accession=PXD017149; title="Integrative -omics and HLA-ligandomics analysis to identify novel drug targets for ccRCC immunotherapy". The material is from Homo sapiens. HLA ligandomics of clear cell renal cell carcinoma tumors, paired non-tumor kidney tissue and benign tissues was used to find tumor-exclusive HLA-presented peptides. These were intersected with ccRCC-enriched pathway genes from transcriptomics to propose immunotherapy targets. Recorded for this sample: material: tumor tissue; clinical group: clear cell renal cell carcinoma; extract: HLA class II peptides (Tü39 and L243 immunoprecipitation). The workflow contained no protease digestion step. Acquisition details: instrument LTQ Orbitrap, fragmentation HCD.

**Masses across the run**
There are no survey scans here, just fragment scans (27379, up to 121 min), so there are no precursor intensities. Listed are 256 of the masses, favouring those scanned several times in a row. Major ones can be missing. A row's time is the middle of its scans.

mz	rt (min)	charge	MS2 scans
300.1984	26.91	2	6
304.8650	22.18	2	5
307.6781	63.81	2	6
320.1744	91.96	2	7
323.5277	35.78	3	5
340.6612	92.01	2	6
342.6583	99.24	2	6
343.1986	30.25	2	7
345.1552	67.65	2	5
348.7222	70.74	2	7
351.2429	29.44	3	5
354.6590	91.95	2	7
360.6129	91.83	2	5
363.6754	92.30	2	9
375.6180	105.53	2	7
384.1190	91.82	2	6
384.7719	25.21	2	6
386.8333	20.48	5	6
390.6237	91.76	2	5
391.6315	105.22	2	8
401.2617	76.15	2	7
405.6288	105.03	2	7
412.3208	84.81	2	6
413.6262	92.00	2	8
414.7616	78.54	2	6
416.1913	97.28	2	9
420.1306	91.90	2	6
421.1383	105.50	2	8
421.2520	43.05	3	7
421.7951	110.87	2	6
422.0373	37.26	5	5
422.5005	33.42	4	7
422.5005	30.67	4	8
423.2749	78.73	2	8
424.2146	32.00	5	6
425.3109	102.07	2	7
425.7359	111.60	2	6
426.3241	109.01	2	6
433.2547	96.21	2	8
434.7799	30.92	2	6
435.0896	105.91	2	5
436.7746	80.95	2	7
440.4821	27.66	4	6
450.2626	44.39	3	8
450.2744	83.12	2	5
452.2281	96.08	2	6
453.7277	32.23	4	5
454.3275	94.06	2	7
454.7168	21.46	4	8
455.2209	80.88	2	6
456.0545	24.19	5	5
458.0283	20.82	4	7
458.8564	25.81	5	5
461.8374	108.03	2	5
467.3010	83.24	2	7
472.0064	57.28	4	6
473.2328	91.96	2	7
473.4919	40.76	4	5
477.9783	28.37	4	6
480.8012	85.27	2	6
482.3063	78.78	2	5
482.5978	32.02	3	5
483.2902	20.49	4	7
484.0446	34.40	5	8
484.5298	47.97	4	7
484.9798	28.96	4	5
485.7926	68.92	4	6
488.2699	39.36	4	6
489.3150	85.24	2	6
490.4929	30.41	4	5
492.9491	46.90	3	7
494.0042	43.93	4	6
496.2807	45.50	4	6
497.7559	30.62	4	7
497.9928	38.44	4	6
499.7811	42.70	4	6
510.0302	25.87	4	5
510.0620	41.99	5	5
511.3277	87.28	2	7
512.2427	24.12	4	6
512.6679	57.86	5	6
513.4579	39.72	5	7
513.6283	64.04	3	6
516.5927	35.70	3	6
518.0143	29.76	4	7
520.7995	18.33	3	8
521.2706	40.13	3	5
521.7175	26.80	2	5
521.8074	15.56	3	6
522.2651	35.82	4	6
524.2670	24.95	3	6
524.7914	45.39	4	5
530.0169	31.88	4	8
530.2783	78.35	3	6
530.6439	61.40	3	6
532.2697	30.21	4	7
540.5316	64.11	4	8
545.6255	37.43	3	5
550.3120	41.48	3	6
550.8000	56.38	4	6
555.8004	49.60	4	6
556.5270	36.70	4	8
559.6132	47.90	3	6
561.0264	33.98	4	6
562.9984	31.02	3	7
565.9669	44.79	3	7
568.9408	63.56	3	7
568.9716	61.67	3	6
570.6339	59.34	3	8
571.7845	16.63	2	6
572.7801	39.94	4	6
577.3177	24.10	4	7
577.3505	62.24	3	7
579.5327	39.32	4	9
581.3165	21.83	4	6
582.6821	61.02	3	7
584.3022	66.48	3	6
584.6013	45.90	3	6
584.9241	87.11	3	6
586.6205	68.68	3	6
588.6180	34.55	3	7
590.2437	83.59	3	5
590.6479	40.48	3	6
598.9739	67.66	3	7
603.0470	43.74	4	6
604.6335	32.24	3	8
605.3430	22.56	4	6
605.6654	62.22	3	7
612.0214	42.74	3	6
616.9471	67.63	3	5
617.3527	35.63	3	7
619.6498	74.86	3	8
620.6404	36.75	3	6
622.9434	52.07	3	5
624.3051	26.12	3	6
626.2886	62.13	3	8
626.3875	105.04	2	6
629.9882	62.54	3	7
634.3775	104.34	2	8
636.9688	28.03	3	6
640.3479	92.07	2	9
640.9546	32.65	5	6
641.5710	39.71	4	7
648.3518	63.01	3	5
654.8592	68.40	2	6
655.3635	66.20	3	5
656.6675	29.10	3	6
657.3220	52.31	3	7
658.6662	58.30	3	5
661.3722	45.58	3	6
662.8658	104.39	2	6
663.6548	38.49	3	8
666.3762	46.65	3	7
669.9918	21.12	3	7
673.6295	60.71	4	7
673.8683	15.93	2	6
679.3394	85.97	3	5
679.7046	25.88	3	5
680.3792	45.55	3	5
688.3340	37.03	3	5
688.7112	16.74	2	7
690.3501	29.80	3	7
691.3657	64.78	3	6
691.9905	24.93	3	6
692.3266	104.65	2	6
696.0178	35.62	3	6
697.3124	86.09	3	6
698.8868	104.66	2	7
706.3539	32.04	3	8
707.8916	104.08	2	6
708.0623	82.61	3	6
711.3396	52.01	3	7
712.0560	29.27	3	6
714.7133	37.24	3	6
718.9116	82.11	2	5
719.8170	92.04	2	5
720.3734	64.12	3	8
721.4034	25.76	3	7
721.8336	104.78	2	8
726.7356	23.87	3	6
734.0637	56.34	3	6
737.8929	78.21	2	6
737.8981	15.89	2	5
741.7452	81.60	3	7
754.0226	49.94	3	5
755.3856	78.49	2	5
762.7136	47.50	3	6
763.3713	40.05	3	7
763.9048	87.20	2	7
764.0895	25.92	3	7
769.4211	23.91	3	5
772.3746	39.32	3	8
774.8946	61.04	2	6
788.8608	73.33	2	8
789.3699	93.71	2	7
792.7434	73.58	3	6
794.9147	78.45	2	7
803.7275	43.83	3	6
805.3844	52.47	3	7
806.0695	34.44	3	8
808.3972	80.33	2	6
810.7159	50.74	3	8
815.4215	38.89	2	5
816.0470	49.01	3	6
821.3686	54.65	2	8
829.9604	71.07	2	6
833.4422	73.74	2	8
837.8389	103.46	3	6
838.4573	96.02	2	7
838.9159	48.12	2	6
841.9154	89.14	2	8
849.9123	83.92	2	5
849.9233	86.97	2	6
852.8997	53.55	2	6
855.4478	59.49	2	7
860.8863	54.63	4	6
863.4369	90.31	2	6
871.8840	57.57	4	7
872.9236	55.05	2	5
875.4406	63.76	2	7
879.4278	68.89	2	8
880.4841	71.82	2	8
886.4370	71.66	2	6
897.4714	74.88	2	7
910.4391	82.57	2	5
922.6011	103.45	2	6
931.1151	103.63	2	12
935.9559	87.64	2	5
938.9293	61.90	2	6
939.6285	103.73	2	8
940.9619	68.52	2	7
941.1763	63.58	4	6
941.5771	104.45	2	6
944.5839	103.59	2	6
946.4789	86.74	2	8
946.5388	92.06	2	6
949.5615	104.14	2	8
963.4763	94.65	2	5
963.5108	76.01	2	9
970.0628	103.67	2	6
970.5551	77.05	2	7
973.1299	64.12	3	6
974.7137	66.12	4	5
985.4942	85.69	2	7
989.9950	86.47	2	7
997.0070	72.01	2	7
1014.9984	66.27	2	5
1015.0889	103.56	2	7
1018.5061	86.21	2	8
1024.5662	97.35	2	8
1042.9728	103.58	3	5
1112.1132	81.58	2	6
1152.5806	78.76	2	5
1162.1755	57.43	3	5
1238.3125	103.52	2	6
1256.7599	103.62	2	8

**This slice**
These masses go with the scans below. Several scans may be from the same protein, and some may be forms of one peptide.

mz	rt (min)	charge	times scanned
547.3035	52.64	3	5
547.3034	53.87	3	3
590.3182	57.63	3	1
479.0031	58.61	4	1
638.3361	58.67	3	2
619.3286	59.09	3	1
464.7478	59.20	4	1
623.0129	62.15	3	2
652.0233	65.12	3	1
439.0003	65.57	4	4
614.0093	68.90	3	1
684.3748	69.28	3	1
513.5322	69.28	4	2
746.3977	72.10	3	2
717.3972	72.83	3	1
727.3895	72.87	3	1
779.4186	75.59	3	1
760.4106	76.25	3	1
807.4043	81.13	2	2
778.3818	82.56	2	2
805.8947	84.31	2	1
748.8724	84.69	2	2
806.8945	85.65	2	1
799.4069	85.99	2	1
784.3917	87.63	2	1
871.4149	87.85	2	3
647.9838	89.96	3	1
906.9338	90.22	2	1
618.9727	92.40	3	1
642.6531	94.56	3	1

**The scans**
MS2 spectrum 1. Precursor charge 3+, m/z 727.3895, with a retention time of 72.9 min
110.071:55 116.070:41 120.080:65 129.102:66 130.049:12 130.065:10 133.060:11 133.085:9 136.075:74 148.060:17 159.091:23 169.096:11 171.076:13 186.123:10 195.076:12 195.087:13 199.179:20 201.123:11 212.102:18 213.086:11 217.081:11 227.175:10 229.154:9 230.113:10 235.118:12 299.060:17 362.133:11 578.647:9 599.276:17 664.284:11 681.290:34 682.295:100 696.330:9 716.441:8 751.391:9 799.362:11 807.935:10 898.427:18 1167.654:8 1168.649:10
Potential peptides:
#1 ESYAGKYVPAIAHLIHSLNP	probable
Fragment matches: immonium H 110.071 | y1 116.070 | immonium Y 136.075 | y2-H2O 212.102 | y2-NH3 213.086 | b2 217.081 | y2 230.113 | b3-H2O 362.133 | b7 799.362 | b8 898.427 | y11-H2O 1167.654 | y11-NH3 1168.649

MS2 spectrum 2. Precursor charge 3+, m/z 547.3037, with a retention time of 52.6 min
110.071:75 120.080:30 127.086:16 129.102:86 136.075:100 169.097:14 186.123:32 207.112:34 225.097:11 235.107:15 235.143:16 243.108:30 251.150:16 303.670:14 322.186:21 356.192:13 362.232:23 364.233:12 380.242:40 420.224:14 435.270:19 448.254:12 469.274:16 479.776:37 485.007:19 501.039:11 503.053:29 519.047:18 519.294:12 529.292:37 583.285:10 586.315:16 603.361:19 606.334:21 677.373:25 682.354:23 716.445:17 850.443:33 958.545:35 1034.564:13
Potential peptides:
#1 YAGKYVPAIAHLIHS	confident
Fragment matches: immonium H 110.071 | immonium Y 136.075 | PA internal 169.097 | GK internal 186.123 | a2 207.112 | y2-H2O 225.097 | b2 235.107 | y4²⁺ 235.143 | y2 243.108 | HL internal 251.150 | y5²⁺ 303.670 | IAH internal 322.186 | y3 356.192 | HLI internal 364.233 | b4 420.224 | IAHL internal 435.270 | GKYV internal 448.254 | y4 469.274 | y9²⁺ 479.776 | b5 583.285 | b11²⁺ 586.315 | PAIAHL internal 603.361 | y5 606.334 | y6 677.373 | b6 682.354 | b8 850.443 | y9 958.545 | b10 1034.564

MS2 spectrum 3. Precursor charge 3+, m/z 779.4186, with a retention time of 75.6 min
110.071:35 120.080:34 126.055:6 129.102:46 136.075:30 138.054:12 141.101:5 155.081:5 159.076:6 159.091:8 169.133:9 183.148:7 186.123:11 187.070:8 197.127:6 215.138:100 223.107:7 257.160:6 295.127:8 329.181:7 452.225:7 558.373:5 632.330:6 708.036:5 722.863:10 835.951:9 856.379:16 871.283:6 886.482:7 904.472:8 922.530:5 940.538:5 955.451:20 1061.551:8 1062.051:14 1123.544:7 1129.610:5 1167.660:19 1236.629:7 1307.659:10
Potential peptides:
#1 GESYAGKYVPAIAHLIHSLNPV	confident
Fragment matches: immonium H 110.071 | immonium Y 136.075 | a2 159.076 | GK internal 186.123 | b2 187.070 | y2-H2O 197.127 | y2 215.138 | AGK internal 257.160 | y3 329.181 | HSLN internal 452.225 | b14²⁺ 722.863 | b16²⁺ 835.951 | b8 856.379 | b17²⁺ 904.472 | b9 955.451 | b20²⁺ 1061.551 | b20²⁺ iso1 1062.051 | b11 1123.544 | b12 1236.629 | b13 1307.659

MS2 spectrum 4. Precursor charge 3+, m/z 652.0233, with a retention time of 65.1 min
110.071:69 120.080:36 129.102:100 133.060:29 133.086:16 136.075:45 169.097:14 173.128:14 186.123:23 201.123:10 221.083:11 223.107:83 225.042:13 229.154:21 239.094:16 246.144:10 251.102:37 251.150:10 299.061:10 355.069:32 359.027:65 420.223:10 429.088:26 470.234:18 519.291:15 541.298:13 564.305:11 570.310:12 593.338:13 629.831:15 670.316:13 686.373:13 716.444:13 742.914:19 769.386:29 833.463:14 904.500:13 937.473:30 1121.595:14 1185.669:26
Potential peptides:
#1 SYAGKYVPAIAHLIHSLN	confident
Fragment matches: immonium H 110.071 | y1 133.060 | immonium Y 136.075 | PA internal 169.097 | SL-CO internal 173.128 | GK internal 186.123 | SL internal 201.123 | a2 223.107 | y2 246.144 | b2 251.102 | HL internal 251.150 | YAGK internal 420.223 | y4 470.234 | y11²⁺ 593.338 | b12²⁺ 629.831 | b6 670.316 | b13²⁺ 686.373 | b14²⁺ 742.914 | b7 769.386 | y7 833.463 | y8 904.500 | b9 937.473 | b11 1121.595 | y11 1185.669

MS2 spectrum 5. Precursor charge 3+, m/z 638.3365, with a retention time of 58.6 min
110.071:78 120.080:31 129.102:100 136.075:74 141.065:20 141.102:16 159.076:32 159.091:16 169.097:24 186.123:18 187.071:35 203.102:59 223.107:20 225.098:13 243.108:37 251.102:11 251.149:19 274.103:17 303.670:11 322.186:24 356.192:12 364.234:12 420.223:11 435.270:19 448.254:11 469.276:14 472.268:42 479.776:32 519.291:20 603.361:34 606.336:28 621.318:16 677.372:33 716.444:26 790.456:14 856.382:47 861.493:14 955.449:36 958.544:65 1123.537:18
Compared with scan 2, this peptide measures about 273.10 Da heavier. Recurring here: scan 2's y2, y3, y4, y5, y5²⁺, y6, y9 and y9²⁺. Moved by the same mass: scan 2's b5 to 856.382 (b8 here), b6 to 955.449 (b9 here), b8 to 1123.537 (b11 here).
Potential peptides:
#1 GESYAGKYVPAIAHLIHS	confident
Fragment matches: immonium H 110.071 | immonium Y 136.075 | PA-CO internal 141.102 | a2 159.076 | PA internal 169.097 | GK internal 186.123 | b2 187.071 | SY-CO internal 223.107 | y2-H2O 225.098 | y2 243.108 | SY internal 251.102 | HL internal 251.149 | b3 274.103 | y5²⁺ 303.670 | IAH internal 322.186 | y3 356.192 | HLI internal 364.234 | YAGK internal 420.223 | IAHL internal 435.270 | GKYV internal 448.254 | y4 469.276 | y9²⁺ 479.776 | PAIAHL internal 603.361 | y5 606.336 | y6 677.372 | y7 790.456 | b8 856.382 | y8 861.493 | b9 955.449 | y9 958.544 | b11 1123.537

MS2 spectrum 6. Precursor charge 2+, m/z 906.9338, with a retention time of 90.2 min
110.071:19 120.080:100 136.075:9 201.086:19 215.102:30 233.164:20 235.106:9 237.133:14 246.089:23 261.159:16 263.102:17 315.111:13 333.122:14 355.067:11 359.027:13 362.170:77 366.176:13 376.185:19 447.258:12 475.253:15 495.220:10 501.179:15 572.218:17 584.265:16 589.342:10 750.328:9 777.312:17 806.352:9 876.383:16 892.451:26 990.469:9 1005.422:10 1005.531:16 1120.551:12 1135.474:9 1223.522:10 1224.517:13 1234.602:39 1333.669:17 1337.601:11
Potential peptides:
#1 MNSFVNDIFERIAGEA	probable
Fragment matches: immonium F 120.080 | y2-H2O 201.086 | b2 246.089 | b3-H2O 315.111 | b3 333.122 | DIF internal 376.185 | y8 892.451 | y9 1005.531 | y10 1120.551 | y11 1234.602 | y12 1333.669
Probable co-eluting peptide: VDFLIAEYFEHVEEA/2 at m/z 905.93, with b2 215.102 | b3 362.170 | b4 475.253 | y5 584.265 | y10 1223.522

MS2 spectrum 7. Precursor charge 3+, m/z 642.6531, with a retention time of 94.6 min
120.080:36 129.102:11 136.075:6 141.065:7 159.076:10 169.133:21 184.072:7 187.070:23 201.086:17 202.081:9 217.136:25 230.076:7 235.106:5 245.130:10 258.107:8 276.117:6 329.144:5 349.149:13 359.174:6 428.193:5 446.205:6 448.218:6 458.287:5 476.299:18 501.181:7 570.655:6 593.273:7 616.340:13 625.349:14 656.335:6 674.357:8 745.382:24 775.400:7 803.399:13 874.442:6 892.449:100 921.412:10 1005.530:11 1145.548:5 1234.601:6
Compared with scan 6, this peptide measures about 113.08 Da heavier. Recurring here: that scan's y8, y9 and y11. Moved by the same mass: scan 6's b2 to 359.174 (b3 here), b3 to 446.205 (b4 here).
Potential peptides:
#1 IMNSFVNDIFERIAGEA	confident
Fragment matches: immonium F 120.080 | GE-CO internal 159.076 | NS-H2O internal 184.072 | GE internal 187.070 | y2-H2O 201.086 | NS internal 202.081 | a2 217.136 | ND internal 230.076 | SF internal 235.106 | b2 245.130 | y3-H2O 258.107 | y3 276.117 | y4-H2O 329.144 | NSF internal 349.149 | b3 359.174 | b4-H2O 428.193 | b4 446.205 | NSFV internal 448.218 | b5 593.273 | y6 616.340 | y7 745.382 | y8-H2O 874.442 | y8 892.449 | b8 921.412 | y9 1005.530 | y11 1234.601

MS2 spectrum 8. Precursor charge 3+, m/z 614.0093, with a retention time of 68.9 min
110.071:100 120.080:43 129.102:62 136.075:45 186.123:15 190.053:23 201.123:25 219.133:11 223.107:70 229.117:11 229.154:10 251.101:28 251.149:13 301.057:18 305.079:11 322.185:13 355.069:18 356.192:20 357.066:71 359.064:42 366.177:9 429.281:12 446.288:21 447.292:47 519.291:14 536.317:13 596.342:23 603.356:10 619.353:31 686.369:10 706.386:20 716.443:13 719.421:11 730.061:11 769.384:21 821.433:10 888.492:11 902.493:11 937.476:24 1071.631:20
Compared with scan 4, this peptide measures about 114.04 Da lighter. Recurring here: scan 4's b2, b7, b9 and b13²⁺. Moved by the same mass, divided by the ion's charge: scan 4's y4 to 356.192 (y3 here), y7 to 719.421 (y6 here), y11 to 1071.631 (y10 here), y11²⁺ to 536.317 (y10²⁺ here).
Potential peptides:
#1 SYAGKYVPAIAHLIHSL	probable
Fragment matches: immonium H 110.071 | immonium Y 136.075 | GK internal 186.123 | y2-H2O 201.123 | y2 219.133 | a2 223.107 | b2 251.101 | HL internal 251.149 | IAH internal 322.185 | y3 356.192 | y10²⁺ 536.317 | PAIAHL internal 603.356 | b13²⁺ 686.369 | y6 719.421 | b7 769.384 | b9 937.476 | y10 1071.631

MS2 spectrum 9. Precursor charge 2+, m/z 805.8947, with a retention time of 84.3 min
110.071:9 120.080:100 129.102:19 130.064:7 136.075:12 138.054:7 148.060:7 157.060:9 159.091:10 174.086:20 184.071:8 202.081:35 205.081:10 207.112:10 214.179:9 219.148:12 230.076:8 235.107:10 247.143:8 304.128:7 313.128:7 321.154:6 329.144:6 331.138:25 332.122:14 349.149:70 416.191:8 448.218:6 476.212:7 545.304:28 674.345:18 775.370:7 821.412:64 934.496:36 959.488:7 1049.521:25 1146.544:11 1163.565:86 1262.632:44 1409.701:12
Potential peptides:
#1 NSFVNDIFERIAGE	confident
Fragment matches: immonium F 120.080 | y1 148.060 | a2 174.086 | b2-H2O 184.071 | b2 202.081 | y2 205.081 | SF-CO internal 207.112 | FV-CO internal 219.148 | ND internal 230.076 | SF internal 235.107 | FV internal 247.143 | a3 321.154 | VND internal 329.144 | b3-H2O 331.138 | b3-NH3 332.122 | b3 349.149 | b4 448.218 | FVND internal 476.212 | y5 545.304 | y6 674.345 | y7 821.412 | y8 934.496 | y9 1049.521 | y10-NH3 1146.544 | y10 1163.565 | y11 1262.632 | y12 1409.701

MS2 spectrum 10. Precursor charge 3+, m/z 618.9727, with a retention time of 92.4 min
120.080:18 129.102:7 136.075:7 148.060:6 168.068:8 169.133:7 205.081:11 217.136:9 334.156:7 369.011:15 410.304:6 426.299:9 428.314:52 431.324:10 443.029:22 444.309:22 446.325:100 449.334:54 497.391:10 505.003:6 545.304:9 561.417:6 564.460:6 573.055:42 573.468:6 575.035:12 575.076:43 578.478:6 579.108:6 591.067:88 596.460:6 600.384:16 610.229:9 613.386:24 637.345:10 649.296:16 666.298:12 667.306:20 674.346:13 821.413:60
Compared with scan 7, this peptide measures about 71.04 Da lighter. Moved by the same mass: that scan's y3 to 205.081 (y2 here), y6 to 545.304 (y5 here), y7 to 674.346 (y6 here), y8 to 821.413 (y7 here).
Potential peptides:
#1 IMNSFVNDIFERIAGE	probable
Fragment matches: immonium F 120.080 | y1 148.060 | y2 205.081 | a2 217.136 | y5 545.304 | y6 674.346 | y7 821.413

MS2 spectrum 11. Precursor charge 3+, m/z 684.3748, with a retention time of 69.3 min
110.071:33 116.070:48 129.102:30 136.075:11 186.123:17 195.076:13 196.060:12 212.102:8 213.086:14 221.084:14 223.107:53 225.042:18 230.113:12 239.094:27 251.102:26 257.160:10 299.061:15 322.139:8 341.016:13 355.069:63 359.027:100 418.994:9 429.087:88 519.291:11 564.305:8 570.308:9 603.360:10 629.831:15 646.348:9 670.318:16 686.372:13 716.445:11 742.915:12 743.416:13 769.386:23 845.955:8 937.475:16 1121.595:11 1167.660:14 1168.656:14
Compared with scan 4, this peptide measures about 97.05 Da heavier. Recurring here: that scan's b2, b6, b7, b9, b11, b12²⁺, b13²⁺ and b14²⁺. Moved by the same mass: scan 4's y1 to 230.113 (y2 here).
Potential peptides:
#1 SYAGKYVPAIAHLIHSLNP	confident
Fragment matches: immonium H 110.071 | y1 116.070 | immonium Y 136.075 | GK internal 186.123 | y2-H2O 212.102 | y2-NH3 213.086 | a2 223.107 | y2 230.113 | b2 251.102 | AGK internal 257.160 | b3 322.139 | PAIAHL internal 603.360 | b12²⁺ 629.831 | b6 670.318 | b13²⁺ 686.372 | b14²⁺ 742.915 | b14²⁺ iso1 743.416 | b7 769.386 | b16-H2O²⁺ 845.955 | b9 937.475 | b11 1121.595 | y11-H2O 1167.660 | y11-H2O iso1 1168.656

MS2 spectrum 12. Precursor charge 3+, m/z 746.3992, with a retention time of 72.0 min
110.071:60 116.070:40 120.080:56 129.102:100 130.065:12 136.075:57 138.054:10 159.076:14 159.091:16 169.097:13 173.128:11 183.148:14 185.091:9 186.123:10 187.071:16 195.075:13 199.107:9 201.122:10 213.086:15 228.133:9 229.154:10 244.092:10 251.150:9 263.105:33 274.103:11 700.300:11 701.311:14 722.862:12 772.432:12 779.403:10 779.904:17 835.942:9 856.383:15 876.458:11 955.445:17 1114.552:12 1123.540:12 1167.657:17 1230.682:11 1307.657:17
Relative to scan 1, the neutral mass is about 57.03 Da heavier. The peaks in common include that scan's y1. Moved by the same mass: that scan's b2 to 274.103 (b3 here), b7 to 856.383 (b8 here), b8 to 955.445 (b9 here).
Potential peptides:
#1 GESYAGKYVPAIAHLIHSLNP	confident
Fragment matches: immonium H 110.071 | y1 116.070 | immonium Y 136.075 | a2 159.076 | PA internal 169.097 | SL-CO internal 173.128 | GK internal 186.123 | b2 187.071 | SL internal 201.122 | y2-NH3 213.086 | LN internal 228.133 | HL internal 251.150 | b3 274.103 | b14²⁺ 722.862 | b15²⁺ 779.403 | b15²⁺ iso1 779.904 | b16²⁺ 835.942 | b8 856.383 | b9 955.445 | b11 1123.540 | y11-H2O 1167.657 | b13 1307.657

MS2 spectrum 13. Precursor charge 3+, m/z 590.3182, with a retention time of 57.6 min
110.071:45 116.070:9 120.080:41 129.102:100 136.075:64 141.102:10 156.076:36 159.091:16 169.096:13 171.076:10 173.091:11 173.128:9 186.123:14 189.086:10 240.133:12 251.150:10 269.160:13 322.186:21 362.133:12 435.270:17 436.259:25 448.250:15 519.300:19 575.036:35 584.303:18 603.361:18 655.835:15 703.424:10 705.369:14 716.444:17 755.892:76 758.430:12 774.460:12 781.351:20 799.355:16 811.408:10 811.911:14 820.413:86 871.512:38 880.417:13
Potential peptides:
#1 ESYAGKYVPAIAHLIH	probable
Fragment matches: immonium H 110.071 | immonium Y 136.075 | y1 156.076 | a2 189.086 | y2-H2O 251.150 | y2 269.160 | IAH internal 322.186 | b3-H2O 362.133 | IAHL internal 435.270 | y8²⁺ 436.259 | y4 519.300 | PAIAHL internal 603.361 | y6 703.424 | y7 774.460 | b7-H2O 781.351 | b7 799.355 | y8 871.512 | b8-H2O 880.417

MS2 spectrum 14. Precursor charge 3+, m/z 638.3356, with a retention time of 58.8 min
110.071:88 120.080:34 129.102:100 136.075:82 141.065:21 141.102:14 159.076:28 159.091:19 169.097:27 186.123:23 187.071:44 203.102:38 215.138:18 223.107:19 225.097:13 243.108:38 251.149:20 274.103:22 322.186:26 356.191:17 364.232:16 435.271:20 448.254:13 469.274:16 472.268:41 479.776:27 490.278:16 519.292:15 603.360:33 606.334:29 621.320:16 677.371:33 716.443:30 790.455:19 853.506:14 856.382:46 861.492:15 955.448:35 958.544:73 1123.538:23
Same precursor as scan 5 and at about the same time. Recurring here: scan 5's y3, y4, y5, y6, y7, y8, y9 and y9²⁺.
Potential peptides:
#1 GESYAGKYVPAIAHLIHS	confident
Fragment matches: immonium H 110.071 | immonium Y 136.075 | PA-CO internal 141.102 | a2 159.076 | PA internal 169.097 | GK internal 186.123 | b2 187.071 | y2-H2O 225.097 | y2 243.108 | HL internal 251.149 | b3 274.103 | IAH internal 322.186 | y3 356.191 | HLI internal 364.232 | IAHL internal 435.271 | GKYV internal 448.254 | y4 469.274 | y9²⁺ 479.776 | PAIAH internal 490.278 | PAIAHL internal 603.360 | y5 606.334 | y6 677.371 | y7 790.455 | b8 856.382 | y8 861.492 | b9 955.448 | y9 958.544 | b11 1123.538

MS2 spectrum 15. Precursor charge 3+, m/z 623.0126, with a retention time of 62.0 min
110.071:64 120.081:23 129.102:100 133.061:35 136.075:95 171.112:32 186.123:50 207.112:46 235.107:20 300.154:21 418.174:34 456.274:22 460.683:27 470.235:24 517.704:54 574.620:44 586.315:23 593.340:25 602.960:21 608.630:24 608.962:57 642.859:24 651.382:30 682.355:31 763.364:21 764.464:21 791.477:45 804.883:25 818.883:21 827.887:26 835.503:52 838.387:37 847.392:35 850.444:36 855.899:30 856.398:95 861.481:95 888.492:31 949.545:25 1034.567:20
Compared with scan 4, this peptide measures about 87.03 Da lighter. Shared peaks include scan 4's y1, y4 and y11²⁺. Moved by the same mass, divided by the ion's charge: that scan's b7 to 682.355 (b6 here), b9 to 850.444 (b8 here), b11 to 1034.567 (b10 here), b12²⁺ to 586.315 (b11²⁺ here), b13²⁺ to 642.859 (b12²⁺ here).
Potential peptides:
#1 YAGKYVPAIAHLIHSLN	confident
Fragment matches: immonium H 110.071 | y1 133.061 | immonium Y 136.075 | a2 207.112 | b2 235.107 | y4 470.235 | b11²⁺ 586.315 | y11²⁺ 593.340 | b12²⁺ 642.859 | b6 682.355 | b8 850.444 | b10 1034.567

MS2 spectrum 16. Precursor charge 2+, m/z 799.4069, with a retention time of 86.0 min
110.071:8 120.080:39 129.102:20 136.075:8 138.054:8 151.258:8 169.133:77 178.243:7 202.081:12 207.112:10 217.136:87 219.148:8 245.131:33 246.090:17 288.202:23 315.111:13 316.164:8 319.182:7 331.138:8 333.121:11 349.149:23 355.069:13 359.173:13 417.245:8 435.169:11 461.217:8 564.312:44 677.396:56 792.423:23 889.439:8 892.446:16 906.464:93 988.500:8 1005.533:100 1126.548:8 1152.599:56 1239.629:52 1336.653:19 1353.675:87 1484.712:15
Relative to scan 10, the neutral mass is about 257.10 Da lighter. Shifted by that mass: scan 10's y5 to 288.202 (y2 here), y6 to 417.245 (y3 here), y7 to 564.312 (y4 here).
Potential peptides:
#1 IMNSFVNDIFERI	confident
Fragment matches: immonium F 120.080 | NS internal 202.081 | a2 217.136 | b2 245.131 | MN internal 246.090 | y2 288.202 | MNS-H2O internal 315.111 | NSF-H2O internal 331.138 | MNS internal 333.121 | NSF internal 349.149 | b3 359.173 | y3 417.245 | y4 564.312 | y5 677.396 | y6 792.423 | y7-NH3 889.439 | y7 906.464 | y8-NH3 988.500 | y8 1005.533 | y9 1152.599 | y10 1239.629 | y11-NH3 1336.653 | y11 1353.675 | y12 1484.712

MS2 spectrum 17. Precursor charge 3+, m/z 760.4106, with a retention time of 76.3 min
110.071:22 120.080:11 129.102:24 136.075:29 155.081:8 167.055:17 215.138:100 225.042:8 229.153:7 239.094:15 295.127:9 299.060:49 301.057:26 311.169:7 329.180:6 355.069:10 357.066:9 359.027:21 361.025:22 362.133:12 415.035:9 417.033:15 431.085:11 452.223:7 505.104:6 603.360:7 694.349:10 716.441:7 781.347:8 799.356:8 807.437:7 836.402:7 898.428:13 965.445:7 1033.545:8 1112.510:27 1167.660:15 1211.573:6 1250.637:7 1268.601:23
Relative to scan 3, this peptide measures about 57.02 Da lighter. The peaks in common include scan 3's y2 and y3. Shifted by that mass, divided by the ion's charge: that scan's b8 to 799.356 (b7 here), b9 to 898.428 (b8 here), b13 to 1250.637 (b12 here), b14²⁺ to 694.349 (b13²⁺ here), b16²⁺ to 807.437 (b15²⁺ here).
Potential peptides:
#1 ESYAGKYVPAIAHLIHSLNPV	probable
Fragment matches: immonium H 110.071 | immonium Y 136.075 | y2 215.138 | y3 329.180 | b3-H2O 362.133 | HSLN internal 452.223 | PAIAHL internal 603.360 | b13²⁺ 694.349 | b7-H2O 781.347 | b7 799.356 | b15²⁺ 807.437 | b8 898.428 | b12 1250.637
Probable co-eluting peptide: GPVGVFEWEAFARG/2 at m/z 761.38, with b2 155.081 | b4 311.169 | y7 836.402 | y8 965.445 | y9 1112.510 | y10 1211.573 | y11 1268.601

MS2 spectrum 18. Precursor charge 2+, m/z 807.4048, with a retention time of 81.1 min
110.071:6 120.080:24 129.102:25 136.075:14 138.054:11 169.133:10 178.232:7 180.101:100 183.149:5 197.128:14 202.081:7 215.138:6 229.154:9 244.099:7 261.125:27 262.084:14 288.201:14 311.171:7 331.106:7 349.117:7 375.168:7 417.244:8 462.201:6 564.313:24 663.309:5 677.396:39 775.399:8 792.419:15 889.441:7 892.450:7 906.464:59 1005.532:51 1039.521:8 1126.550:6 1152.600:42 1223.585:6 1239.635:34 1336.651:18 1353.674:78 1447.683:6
Relative to scan 16, this peptide measures about 16.00 Da heavier. Shared peaks include scan 16's y4, y5, y6, y7, y8, y9, y10 and y11. Shifted by that mass: that scan's b2 to 261.125, b3 to 375.168.
Potential peptides:
#1 IM(ox)NSFVNDIFERI	confident
Fragment matches: immonium F 120.080 | b2-CH4SO 197.128 | NS internal 202.081 | b2 261.125 | M(ox)N internal 262.084 | y2 288.201 | b3-CH4SO 311.171 | M(ox)NS-H2O internal 331.106 | M(ox)NS internal 349.117 | b3 375.168 | y3 417.244 | b4 462.201 | y4 564.313 | y5 677.396 | y6-NH3 775.399 | y6 792.419 | y7-NH3 889.441 | y7 906.464 | y8 1005.532 | y9 1152.600 | y10 1239.635 | y11-NH3 1336.651 | y11 1353.674

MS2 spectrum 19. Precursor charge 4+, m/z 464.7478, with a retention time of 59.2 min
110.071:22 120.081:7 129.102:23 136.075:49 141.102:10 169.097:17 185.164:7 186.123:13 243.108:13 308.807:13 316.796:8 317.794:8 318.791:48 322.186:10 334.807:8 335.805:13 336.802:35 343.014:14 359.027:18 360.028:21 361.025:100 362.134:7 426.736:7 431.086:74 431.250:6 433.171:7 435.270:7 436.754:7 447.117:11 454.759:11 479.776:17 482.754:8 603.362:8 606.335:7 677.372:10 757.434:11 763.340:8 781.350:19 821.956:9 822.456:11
Against scan 14, this peptide measures about 57.02 Da lighter. Shared peaks include scan 14's y2, y5, y6 and y9²⁺.
Potential peptides:
#1 ESYAGKYVPAIAHLIHS	probable
Fragment matches: immonium H 110.071 | immonium Y 136.075 | y2 243.108 | IAH internal 322.186 | b3-H2O 362.134 | y8²⁺ 431.250 | b4-H2O 433.171 | IAHL internal 435.270 | y9²⁺ 479.776 | PAIAHL internal 603.362 | y5 606.335 | y6 677.372 | b7-H2O 781.350

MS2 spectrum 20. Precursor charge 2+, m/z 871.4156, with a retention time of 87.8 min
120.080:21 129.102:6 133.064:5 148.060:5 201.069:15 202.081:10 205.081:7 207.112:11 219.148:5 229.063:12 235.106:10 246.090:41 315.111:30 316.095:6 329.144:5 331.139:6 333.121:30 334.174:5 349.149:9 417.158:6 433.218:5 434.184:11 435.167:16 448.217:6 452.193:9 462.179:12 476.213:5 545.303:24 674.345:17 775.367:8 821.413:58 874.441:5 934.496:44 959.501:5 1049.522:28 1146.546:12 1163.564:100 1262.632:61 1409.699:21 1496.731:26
Compared with scan 6, the neutral mass is about 71.04 Da lighter. Recurring here: that scan's b2 and b3. Shifted by that mass: scan 6's y8 to 821.413 (y7 here), y9 to 934.496 (y8 here), y10 to 1049.522 (y9 here), y11 to 1163.564 (y10 here), y12 to 1262.632 (y11 here).
Potential peptides:
#1 MNSFVNDIFERIAGE	confident
Fragment matches: immonium F 120.080 | y1 148.060 | NS internal 202.081 | y2 205.081 | SF-CO internal 207.112 | b2-NH3 229.063 | SF internal 235.106 | b2 246.090 | b3-H2O 315.111 | b3-NH3 316.095 | VND internal 329.144 | NSF-H2O internal 331.139 | b3 333.121 | SFV internal 334.174 | NSF internal 349.149 | FER internal 433.218 | NSFV internal 448.217 | b4-H2O 462.179 | FVND internal 476.213 | y5 545.303 | y6 674.345 | y7 821.413 | y8 934.496 | y9 1049.522 | y10-NH3 1146.546 | y10 1163.564 | y11 1262.632 | y12 1409.699 | y13 1496.731

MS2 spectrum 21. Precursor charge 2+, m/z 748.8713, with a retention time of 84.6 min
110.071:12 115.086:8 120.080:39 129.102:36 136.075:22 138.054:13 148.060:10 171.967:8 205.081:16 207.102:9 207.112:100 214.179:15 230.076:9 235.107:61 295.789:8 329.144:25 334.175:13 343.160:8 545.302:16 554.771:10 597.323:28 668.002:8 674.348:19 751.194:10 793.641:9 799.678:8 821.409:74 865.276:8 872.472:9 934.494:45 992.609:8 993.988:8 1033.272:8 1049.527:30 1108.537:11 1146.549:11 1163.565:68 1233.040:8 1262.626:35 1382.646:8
Relative to scan 9, the neutral mass is about 114.05 Da lighter. Recurring here: that scan's y2, y5, y6, y7, y8, y9, y10 and y11. Moved by the same mass: that scan's b3 to 235.107 (b2 here), b4 to 334.175 (b3 here).
Potential peptides:
#1 SFVNDIFERIAGE	confident
Fragment matches: immonium F 120.080 | y1 148.060 | y2 205.081 | a2 207.112 | ND internal 230.076 | b2 235.107 | VND internal 329.144 | b3 334.175 | NDI internal 343.160 | y5 545.302 | b9²⁺ 554.771 | y6 674.348 | y7 821.409 | y8 934.494 | y9 1049.527 | b9 1108.537 | y10-NH3 1146.549 | y10 1163.565 | y11 1262.626

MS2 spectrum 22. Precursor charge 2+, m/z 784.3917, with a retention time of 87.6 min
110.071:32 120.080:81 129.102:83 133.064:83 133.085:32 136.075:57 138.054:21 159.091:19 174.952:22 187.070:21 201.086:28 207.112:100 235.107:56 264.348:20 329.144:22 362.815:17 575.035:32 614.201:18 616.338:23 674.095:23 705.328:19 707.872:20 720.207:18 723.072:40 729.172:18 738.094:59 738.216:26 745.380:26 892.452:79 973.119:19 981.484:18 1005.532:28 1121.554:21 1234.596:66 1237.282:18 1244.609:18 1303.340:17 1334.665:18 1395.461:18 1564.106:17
Relative to scan 21, the neutral mass is about 71.04 Da heavier. Shared peaks include scan 21's b2. Shifted by that mass: scan 21's y5 to 616.338 (y6 here), y6 to 745.380 (y7 here), y7 to 892.452 (y8 here), y8 to 1005.532 (y9 here), y10 to 1234.596 (y11 here).
Potential peptides:
#1 SFVNDIFERIAGEA	probable
Fragment matches: immonium F 120.080 | y2-H2O 201.086 | a2 207.112 | b2 235.107 | y4-H2O 329.144 | y6 616.338 | y7 745.380 | y8 892.452 | y9 1005.532 | y11 1234.596

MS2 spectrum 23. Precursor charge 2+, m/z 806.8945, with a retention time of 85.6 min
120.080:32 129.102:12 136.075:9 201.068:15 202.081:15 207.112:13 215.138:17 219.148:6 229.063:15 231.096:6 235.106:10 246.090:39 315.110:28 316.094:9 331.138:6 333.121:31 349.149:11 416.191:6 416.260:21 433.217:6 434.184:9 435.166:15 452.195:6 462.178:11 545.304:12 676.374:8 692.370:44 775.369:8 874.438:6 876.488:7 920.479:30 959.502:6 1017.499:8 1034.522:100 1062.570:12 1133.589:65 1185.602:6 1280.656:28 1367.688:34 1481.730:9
Compared with scan 20, this peptide measures about 129.04 Da lighter. Shared peaks include scan 20's b2 and b3. Shifted by that mass: that scan's y5 to 416.260 (y4 here), y6 to 545.304 (y5 here), y7 to 692.370 (y6 here), y9 to 920.479 (y8 here), y10 to 1034.522 (y9 here).
Potential peptides:
#1 MNSFVNDIFERIAG	confident
Fragment matches: immonium F 120.080 | NS internal 202.081 | SF-CO internal 207.112 | b2-NH3 229.063 | SF internal 235.106 | b2 246.090 | b3-H2O 315.110 | b3-NH3 316.094 | NSF-H2O internal 331.138 | b3 333.121 | NSF internal 349.149 | y4 416.260 | FER internal 433.217 | b4-H2O 462.178 | y5 545.304 | y6 692.370 | y8 920.479 | y9-NH3 1017.499 | y9 1034.522 | y10 1133.589 | y11 1280.656 | y12 1367.688 | y13 1481.730

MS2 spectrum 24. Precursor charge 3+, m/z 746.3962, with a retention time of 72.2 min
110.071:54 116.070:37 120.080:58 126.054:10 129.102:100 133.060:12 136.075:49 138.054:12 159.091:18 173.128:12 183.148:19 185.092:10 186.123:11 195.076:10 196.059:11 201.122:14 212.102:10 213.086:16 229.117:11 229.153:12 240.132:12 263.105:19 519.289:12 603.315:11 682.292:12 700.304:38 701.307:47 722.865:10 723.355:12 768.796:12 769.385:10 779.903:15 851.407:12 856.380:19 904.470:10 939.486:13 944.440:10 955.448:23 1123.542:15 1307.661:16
Same precursor as scan 12 and at about the same time. Shared peaks include scan 12's b8, b9, b11, b13, b14²⁺ and y1.
Potential peptides:
#1 GESYAGKYVPAIAHLIHSLNP	probable
Fragment matches: immonium H 110.071 | y1 116.070 | immonium Y 136.075 | y2-H2O 212.102 | y2-NH3 213.086 | b14²⁺ 722.865 | b8 856.380 | b17²⁺ 904.470 | b18-NH3²⁺ 939.486 | b9 955.448 | b11 1123.542 | b13 1307.661

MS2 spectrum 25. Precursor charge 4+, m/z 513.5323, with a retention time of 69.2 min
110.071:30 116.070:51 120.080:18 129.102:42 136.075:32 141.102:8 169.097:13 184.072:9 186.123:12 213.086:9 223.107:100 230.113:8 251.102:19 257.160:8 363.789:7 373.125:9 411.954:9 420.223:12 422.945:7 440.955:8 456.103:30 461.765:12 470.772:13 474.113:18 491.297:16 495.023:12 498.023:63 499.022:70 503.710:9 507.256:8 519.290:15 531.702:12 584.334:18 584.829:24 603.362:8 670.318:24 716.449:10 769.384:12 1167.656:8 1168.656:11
Same neutral mass as scan 11, at another charge and at about the same time. Shared peaks include scan 11's b2, b6, b7, y1 and y2.
Potential peptides:
#1 SYAGKYVPAIAHLIHSLNP	probable
Fragment matches: immonium H 110.071 | y1 116.070 | immonium Y 136.075 | PA-CO internal 141.102 | PA internal 169.097 | GK internal 186.123 | y2-NH3 213.086 | a2 223.107 | y2 230.113 | b2 251.102 | AGK internal 257.160 | b12³⁺ 420.223 | b5 507.256 | y11-H2O²⁺ 584.334 | y11-NH3²⁺ 584.829 | PAIAHL internal 603.362 | b6 670.318 | b7 769.384 | y11-H2O 1167.656 | y11-H2O iso1 1168.656

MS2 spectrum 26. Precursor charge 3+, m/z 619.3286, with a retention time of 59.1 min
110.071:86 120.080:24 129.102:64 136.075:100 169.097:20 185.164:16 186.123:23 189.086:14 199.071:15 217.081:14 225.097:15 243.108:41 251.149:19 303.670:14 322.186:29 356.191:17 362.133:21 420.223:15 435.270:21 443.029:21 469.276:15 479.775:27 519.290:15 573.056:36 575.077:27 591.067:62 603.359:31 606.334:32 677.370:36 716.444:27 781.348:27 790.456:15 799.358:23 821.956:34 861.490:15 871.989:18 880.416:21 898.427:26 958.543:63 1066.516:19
The same neutral mass as scan 19, in a different charge state and at about the same time. Recurring here: scan 19's y2, y5, y6 and y9²⁺.
Potential peptides:
#1 ESYAGKYVPAIAHLIHS	confident
Fragment matches: immonium H 110.071 | immonium Y 136.075 | PA internal 169.097 | GK internal 186.123 | a2 189.086 | b2-H2O 199.071 | b2 217.081 | y2-H2O 225.097 | y2 243.108 | HL internal 251.149 | y5²⁺ 303.670 | IAH internal 322.186 | y3 356.191 | b3-H2O 362.133 | YAGK internal 420.223 | IAHL internal 435.270 | y4 469.276 | y9²⁺ 479.775 | PAIAHL internal 603.359 | y5 606.334 | y6 677.370 | b7-H2O 781.348 | y7 790.456 | b7 799.358 | y8 861.490 | b8-H2O 880.416 | b8 898.427 | y9 958.543 | b10 1066.516

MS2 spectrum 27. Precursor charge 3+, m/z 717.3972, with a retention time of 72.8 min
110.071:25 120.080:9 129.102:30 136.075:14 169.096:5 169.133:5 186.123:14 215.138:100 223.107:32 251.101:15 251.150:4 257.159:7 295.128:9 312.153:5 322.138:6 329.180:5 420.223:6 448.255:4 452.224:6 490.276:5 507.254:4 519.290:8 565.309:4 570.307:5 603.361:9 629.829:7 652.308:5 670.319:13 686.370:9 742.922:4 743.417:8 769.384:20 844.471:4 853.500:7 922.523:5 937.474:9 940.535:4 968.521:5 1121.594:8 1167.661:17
Compared with scan 11, this peptide measures about 99.07 Da heavier. Shared peaks include scan 11's b2, b3, b6, b7, b9, b11, b12²⁺ and b13²⁺. Moved by the same mass: scan 11's y1 to 215.138 (y2 here), y2 to 329.180 (y3 here).
Potential peptides:
#1 SYAGKYVPAIAHLIHSLNPV	confident
Fragment matches: immonium H 110.071 | immonium Y 136.075 | PA internal 169.096 | GK internal 186.123 | y2 215.138 | a2 223.107 | b2 251.101 | HL internal 251.150 | AGK internal 257.159 | y3-NH3 312.153 | b3 322.138 | y3 329.180 | YAGK internal 420.223 | GKYV internal 448.255 | HSLN internal 452.224 | PAIAH internal 490.276 | b5 507.254 | PAIAHL internal 603.361 | b12²⁺ 629.829 | b6-H2O 652.308 | b6 670.319 | b13²⁺ 686.370 | b7 769.384 | b9 937.474 | b18²⁺ 968.521 | b11 1121.594

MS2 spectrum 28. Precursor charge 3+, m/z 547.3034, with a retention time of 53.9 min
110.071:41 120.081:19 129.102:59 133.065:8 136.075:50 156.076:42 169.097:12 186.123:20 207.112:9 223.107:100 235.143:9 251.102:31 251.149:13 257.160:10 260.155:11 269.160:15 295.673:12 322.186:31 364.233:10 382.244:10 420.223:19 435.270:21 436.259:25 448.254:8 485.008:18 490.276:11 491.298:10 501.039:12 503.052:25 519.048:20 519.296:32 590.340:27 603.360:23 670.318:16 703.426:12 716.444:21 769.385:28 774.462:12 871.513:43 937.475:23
Compared with scan 13, this peptide measures about 129.04 Da lighter. Shared peaks include scan 13's y1, y2, y6, y7, y8 and y8²⁺. Moved by the same mass: scan 13's b7 to 670.318 (b6 here).
Potential peptides:
#1 SYAGKYVPAIAHLIH	confident
Fragment matches: immonium H 110.071 | immonium Y 136.075 | y1 156.076 | PA internal 169.097 | GK internal 186.123 | a2 223.107 | b2 251.102 | y2-H2O 251.149 | AGK internal 257.160 | y4²⁺ 260.155 | y2 269.160 | y5²⁺ 295.673 | IAH internal 322.186 | y3-H2O 364.233 | y3 382.244 | YAGK internal 420.223 | IAHL internal 435.270 | y8²⁺ 436.259 | GKYV internal 448.254 | PAIAH internal 490.276 | y5 590.340 | PAIAHL internal 603.360 | b6 670.318 | y6 703.426 | b7 769.385 | y7 774.462 | y8 871.513 | b9 937.475

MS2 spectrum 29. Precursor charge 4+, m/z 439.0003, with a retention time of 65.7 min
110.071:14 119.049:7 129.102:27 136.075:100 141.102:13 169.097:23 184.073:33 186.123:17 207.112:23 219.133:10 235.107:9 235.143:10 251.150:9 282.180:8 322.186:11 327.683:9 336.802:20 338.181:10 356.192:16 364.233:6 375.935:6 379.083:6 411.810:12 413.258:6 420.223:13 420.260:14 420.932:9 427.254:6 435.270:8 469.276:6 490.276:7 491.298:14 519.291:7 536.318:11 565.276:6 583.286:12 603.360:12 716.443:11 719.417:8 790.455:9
Against scan 8, this peptide measures about 87.03 Da lighter. The peaks in common include that scan's y2, y3, y6 and y10²⁺.
Potential peptides:
#1 YAGKYVPAIAHLIHSL	confident
Fragment matches: immonium H 110.071 | immonium Y 136.075 | PA-CO internal 141.102 | PA internal 169.097 | GK internal 186.123 | a2 207.112 | y2 219.133 | b2 235.107 | y4²⁺ 235.143 | HL internal 251.150 | PAI internal 282.180 | IAH internal 322.186 | y3-H2O 338.181 | y3 356.192 | HLI internal 364.233 | b4 420.223 | IAHL internal 435.270 | y4 469.276 | PAIAH internal 490.276 | y10²⁺ 536.318 | b5-H2O 565.276 | b5 583.286 | PAIAHL internal 603.360 | y6 719.417 | y7 790.455

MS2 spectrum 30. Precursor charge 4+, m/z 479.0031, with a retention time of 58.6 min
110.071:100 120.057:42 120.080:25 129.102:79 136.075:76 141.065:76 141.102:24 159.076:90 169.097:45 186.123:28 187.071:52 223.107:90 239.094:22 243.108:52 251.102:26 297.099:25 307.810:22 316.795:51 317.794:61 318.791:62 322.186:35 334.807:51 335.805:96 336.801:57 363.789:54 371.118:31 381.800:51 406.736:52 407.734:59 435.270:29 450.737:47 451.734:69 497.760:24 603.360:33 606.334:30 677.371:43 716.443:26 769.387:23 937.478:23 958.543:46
Same neutral mass as scan 14, in a different charge state and at about the same time. Shared peaks include that scan's b2, y2, y5, y6 and y9.
Potential peptides:
#1 GESYAGKYVPAIAHLIHS	probable
Fragment matches: immonium H 110.071 | immonium Y 136.075 | a2 159.076 | b2 187.071 | y2 243.108 | IAH internal 322.186 | IAHL internal 435.270 | PAIAHL internal 603.360 | y5 606.334 | y6 677.371 | y9 958.543

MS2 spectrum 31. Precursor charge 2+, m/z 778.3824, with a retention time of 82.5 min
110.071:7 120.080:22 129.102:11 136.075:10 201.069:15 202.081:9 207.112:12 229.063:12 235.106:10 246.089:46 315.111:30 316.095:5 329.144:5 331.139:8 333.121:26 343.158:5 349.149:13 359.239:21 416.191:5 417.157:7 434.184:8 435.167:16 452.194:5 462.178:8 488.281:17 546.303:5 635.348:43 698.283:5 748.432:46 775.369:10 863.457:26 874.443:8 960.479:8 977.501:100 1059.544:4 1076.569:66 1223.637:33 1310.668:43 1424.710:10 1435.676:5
Relative to scan 23, this peptide measures about 57.02 Da lighter. Shared peaks include that scan's b2 and b3. Shifted by that mass: scan 23's y4 to 359.239 (y3 here), y5 to 488.281 (y4 here), y6 to 635.348 (y5 here), y8 to 863.457 (y7 here), y9 to 977.501 (y8 here).
Potential peptides:
#1 MNSFVNDIFERIA	confident
Fragment matches: immonium F 120.080 | NS internal 202.081 | SF-CO internal 207.112 | b2-NH3 229.063 | SF internal 235.106 | b2 246.089 | b3-H2O 315.111 | b3-NH3 316.095 | VND internal 329.144 | NSF-H2O internal 331.139 | b3 333.121 | NDI internal 343.158 | NSF internal 349.149 | y3 359.239 | b4-H2O 462.178 | y4 488.281 | IFER internal 546.303 | y5 635.348 | y6 748.432 | y7 863.457 | y8-NH3 960.479 | y8 977.501 | y9-NH3 1059.544 | y9 1076.569 | y10 1223.637 | y11 1310.668 | y12 1424.710

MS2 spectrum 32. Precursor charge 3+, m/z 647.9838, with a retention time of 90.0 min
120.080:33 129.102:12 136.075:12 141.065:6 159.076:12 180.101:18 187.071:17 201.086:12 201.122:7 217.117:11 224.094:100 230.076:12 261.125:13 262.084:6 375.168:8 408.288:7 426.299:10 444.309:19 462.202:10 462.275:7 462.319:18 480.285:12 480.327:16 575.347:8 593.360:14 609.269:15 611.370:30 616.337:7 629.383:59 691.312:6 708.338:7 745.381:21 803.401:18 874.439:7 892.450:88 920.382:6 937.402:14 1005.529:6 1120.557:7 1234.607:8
Against scan 7, the neutral mass is about 15.99 Da heavier. The peaks in common include that scan's y6, y7, y8, y9 and y11. Shifted by that mass: scan 7's b2 to 261.125, b3 to 375.168, b4 to 462.202, b5 to 609.269, b8 to 937.402.
Potential peptides:
#1 IM(ox)NSFVNDIFERIAGEA	confident
Fragment matches: immonium F 120.080 | y2-H2O 201.086 | b2 261.125 | b3 375.168 | b4 462.202 | b5 609.269 | y6 616.337 | b6-NH3 691.312 | b6 708.338 | y7 745.381 | y8-H2O 874.439 | y8 892.450 | b8-NH3 920.382 | b8 937.402 | y9 1005.529 | y10 1120.557 | y11 1234.607

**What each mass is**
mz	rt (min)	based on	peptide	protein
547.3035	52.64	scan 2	YAGKYVPAIAHLIHS	CPVL
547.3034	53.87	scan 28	SYAGKYVPAIAHLIH	CPVL
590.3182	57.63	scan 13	ESYAGKYVPAIAHLIH	CPVL
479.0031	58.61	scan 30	GESYAGKYVPAIAHLIHS	CPVL
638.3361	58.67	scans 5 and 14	GESYAGKYVPAIAHLIHS	CPVL
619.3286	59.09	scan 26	ESYAGKYVPAIAHLIHS	CPVL
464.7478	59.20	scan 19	ESYAGKYVPAIAHLIHS	CPVL
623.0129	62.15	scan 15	YAGKYVPAIAHLIHSLN	CPVL
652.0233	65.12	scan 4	SYAGKYVPAIAHLIHSLN	CPVL
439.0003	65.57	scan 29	YAGKYVPAIAHLIHSL	CPVL
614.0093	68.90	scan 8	SYAGKYVPAIAHLIHSL	CPVL
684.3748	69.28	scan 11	SYAGKYVPAIAHLIHSLNP	CPVL
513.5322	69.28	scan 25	SYAGKYVPAIAHLIHSLNP	CPVL
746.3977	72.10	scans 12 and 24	GESYAGKYVPAIAHLIHSLNP	CPVL
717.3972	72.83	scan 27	SYAGKYVPAIAHLIHSLNPV	CPVL
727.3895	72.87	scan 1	ESYAGKYVPAIAHLIHSLNP	CPVL
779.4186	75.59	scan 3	GESYAGKYVPAIAHLIHSLNPV	CPVL
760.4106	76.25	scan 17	ESYAGKYVPAIAHLIHSLNPV	CPVL
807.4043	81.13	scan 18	IM(ox)NSFVNDIFERI	H2BC5 (or a close relative)
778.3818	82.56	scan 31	MNSFVNDIFERIA	H2BC5 (or a close relative)
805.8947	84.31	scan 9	NSFVNDIFERIAGE	H2BC5 (or a close relative)
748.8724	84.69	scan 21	SFVNDIFERIAGE	H2BC5 (or a close relative)
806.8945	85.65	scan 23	MNSFVNDIFERIAG	H2BC5 (or a close relative)
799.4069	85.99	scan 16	IMNSFVNDIFERI	H2BC5 (or a close relative)
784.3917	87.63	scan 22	SFVNDIFERIAGEA	H2BC5 (or a close relative)
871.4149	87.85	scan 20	MNSFVNDIFERIAGE	H2BC5 (or a close relative)
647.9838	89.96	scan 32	IM(ox)NSFVNDIFERIAGEA	H2BC5 (or a close relative)
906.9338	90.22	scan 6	MNSFVNDIFERIAGEA	H2BC5 (or a close relative)
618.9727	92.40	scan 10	IMNSFVNDIFERIAGE	H2BC5 (or a close relative)
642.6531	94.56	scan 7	IMNSFVNDIFERIAGEA	H2BC5 (or a close relative)

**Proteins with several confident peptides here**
- Scans 1, 2, 3, 4, 5, 8, 11, 12, 13, 14, 15, 17, 19, 24, 25, 26, 27, 28, 29 and 30: 15 peptides of Probable serine carboxypeptidase CPVL (CPVL, Q9H3G5). These scans cover residues 202-223 of its 476 residues.
- Scans 6, 7, 9, 10, 16, 18, 20, 21, 22, 23, 31 and 32: 10 peptides of Histone H2B type 1-D (H2BC5, P58876). These scans cover residues 62-78 of its 126 residues. Each could also come from a close relative.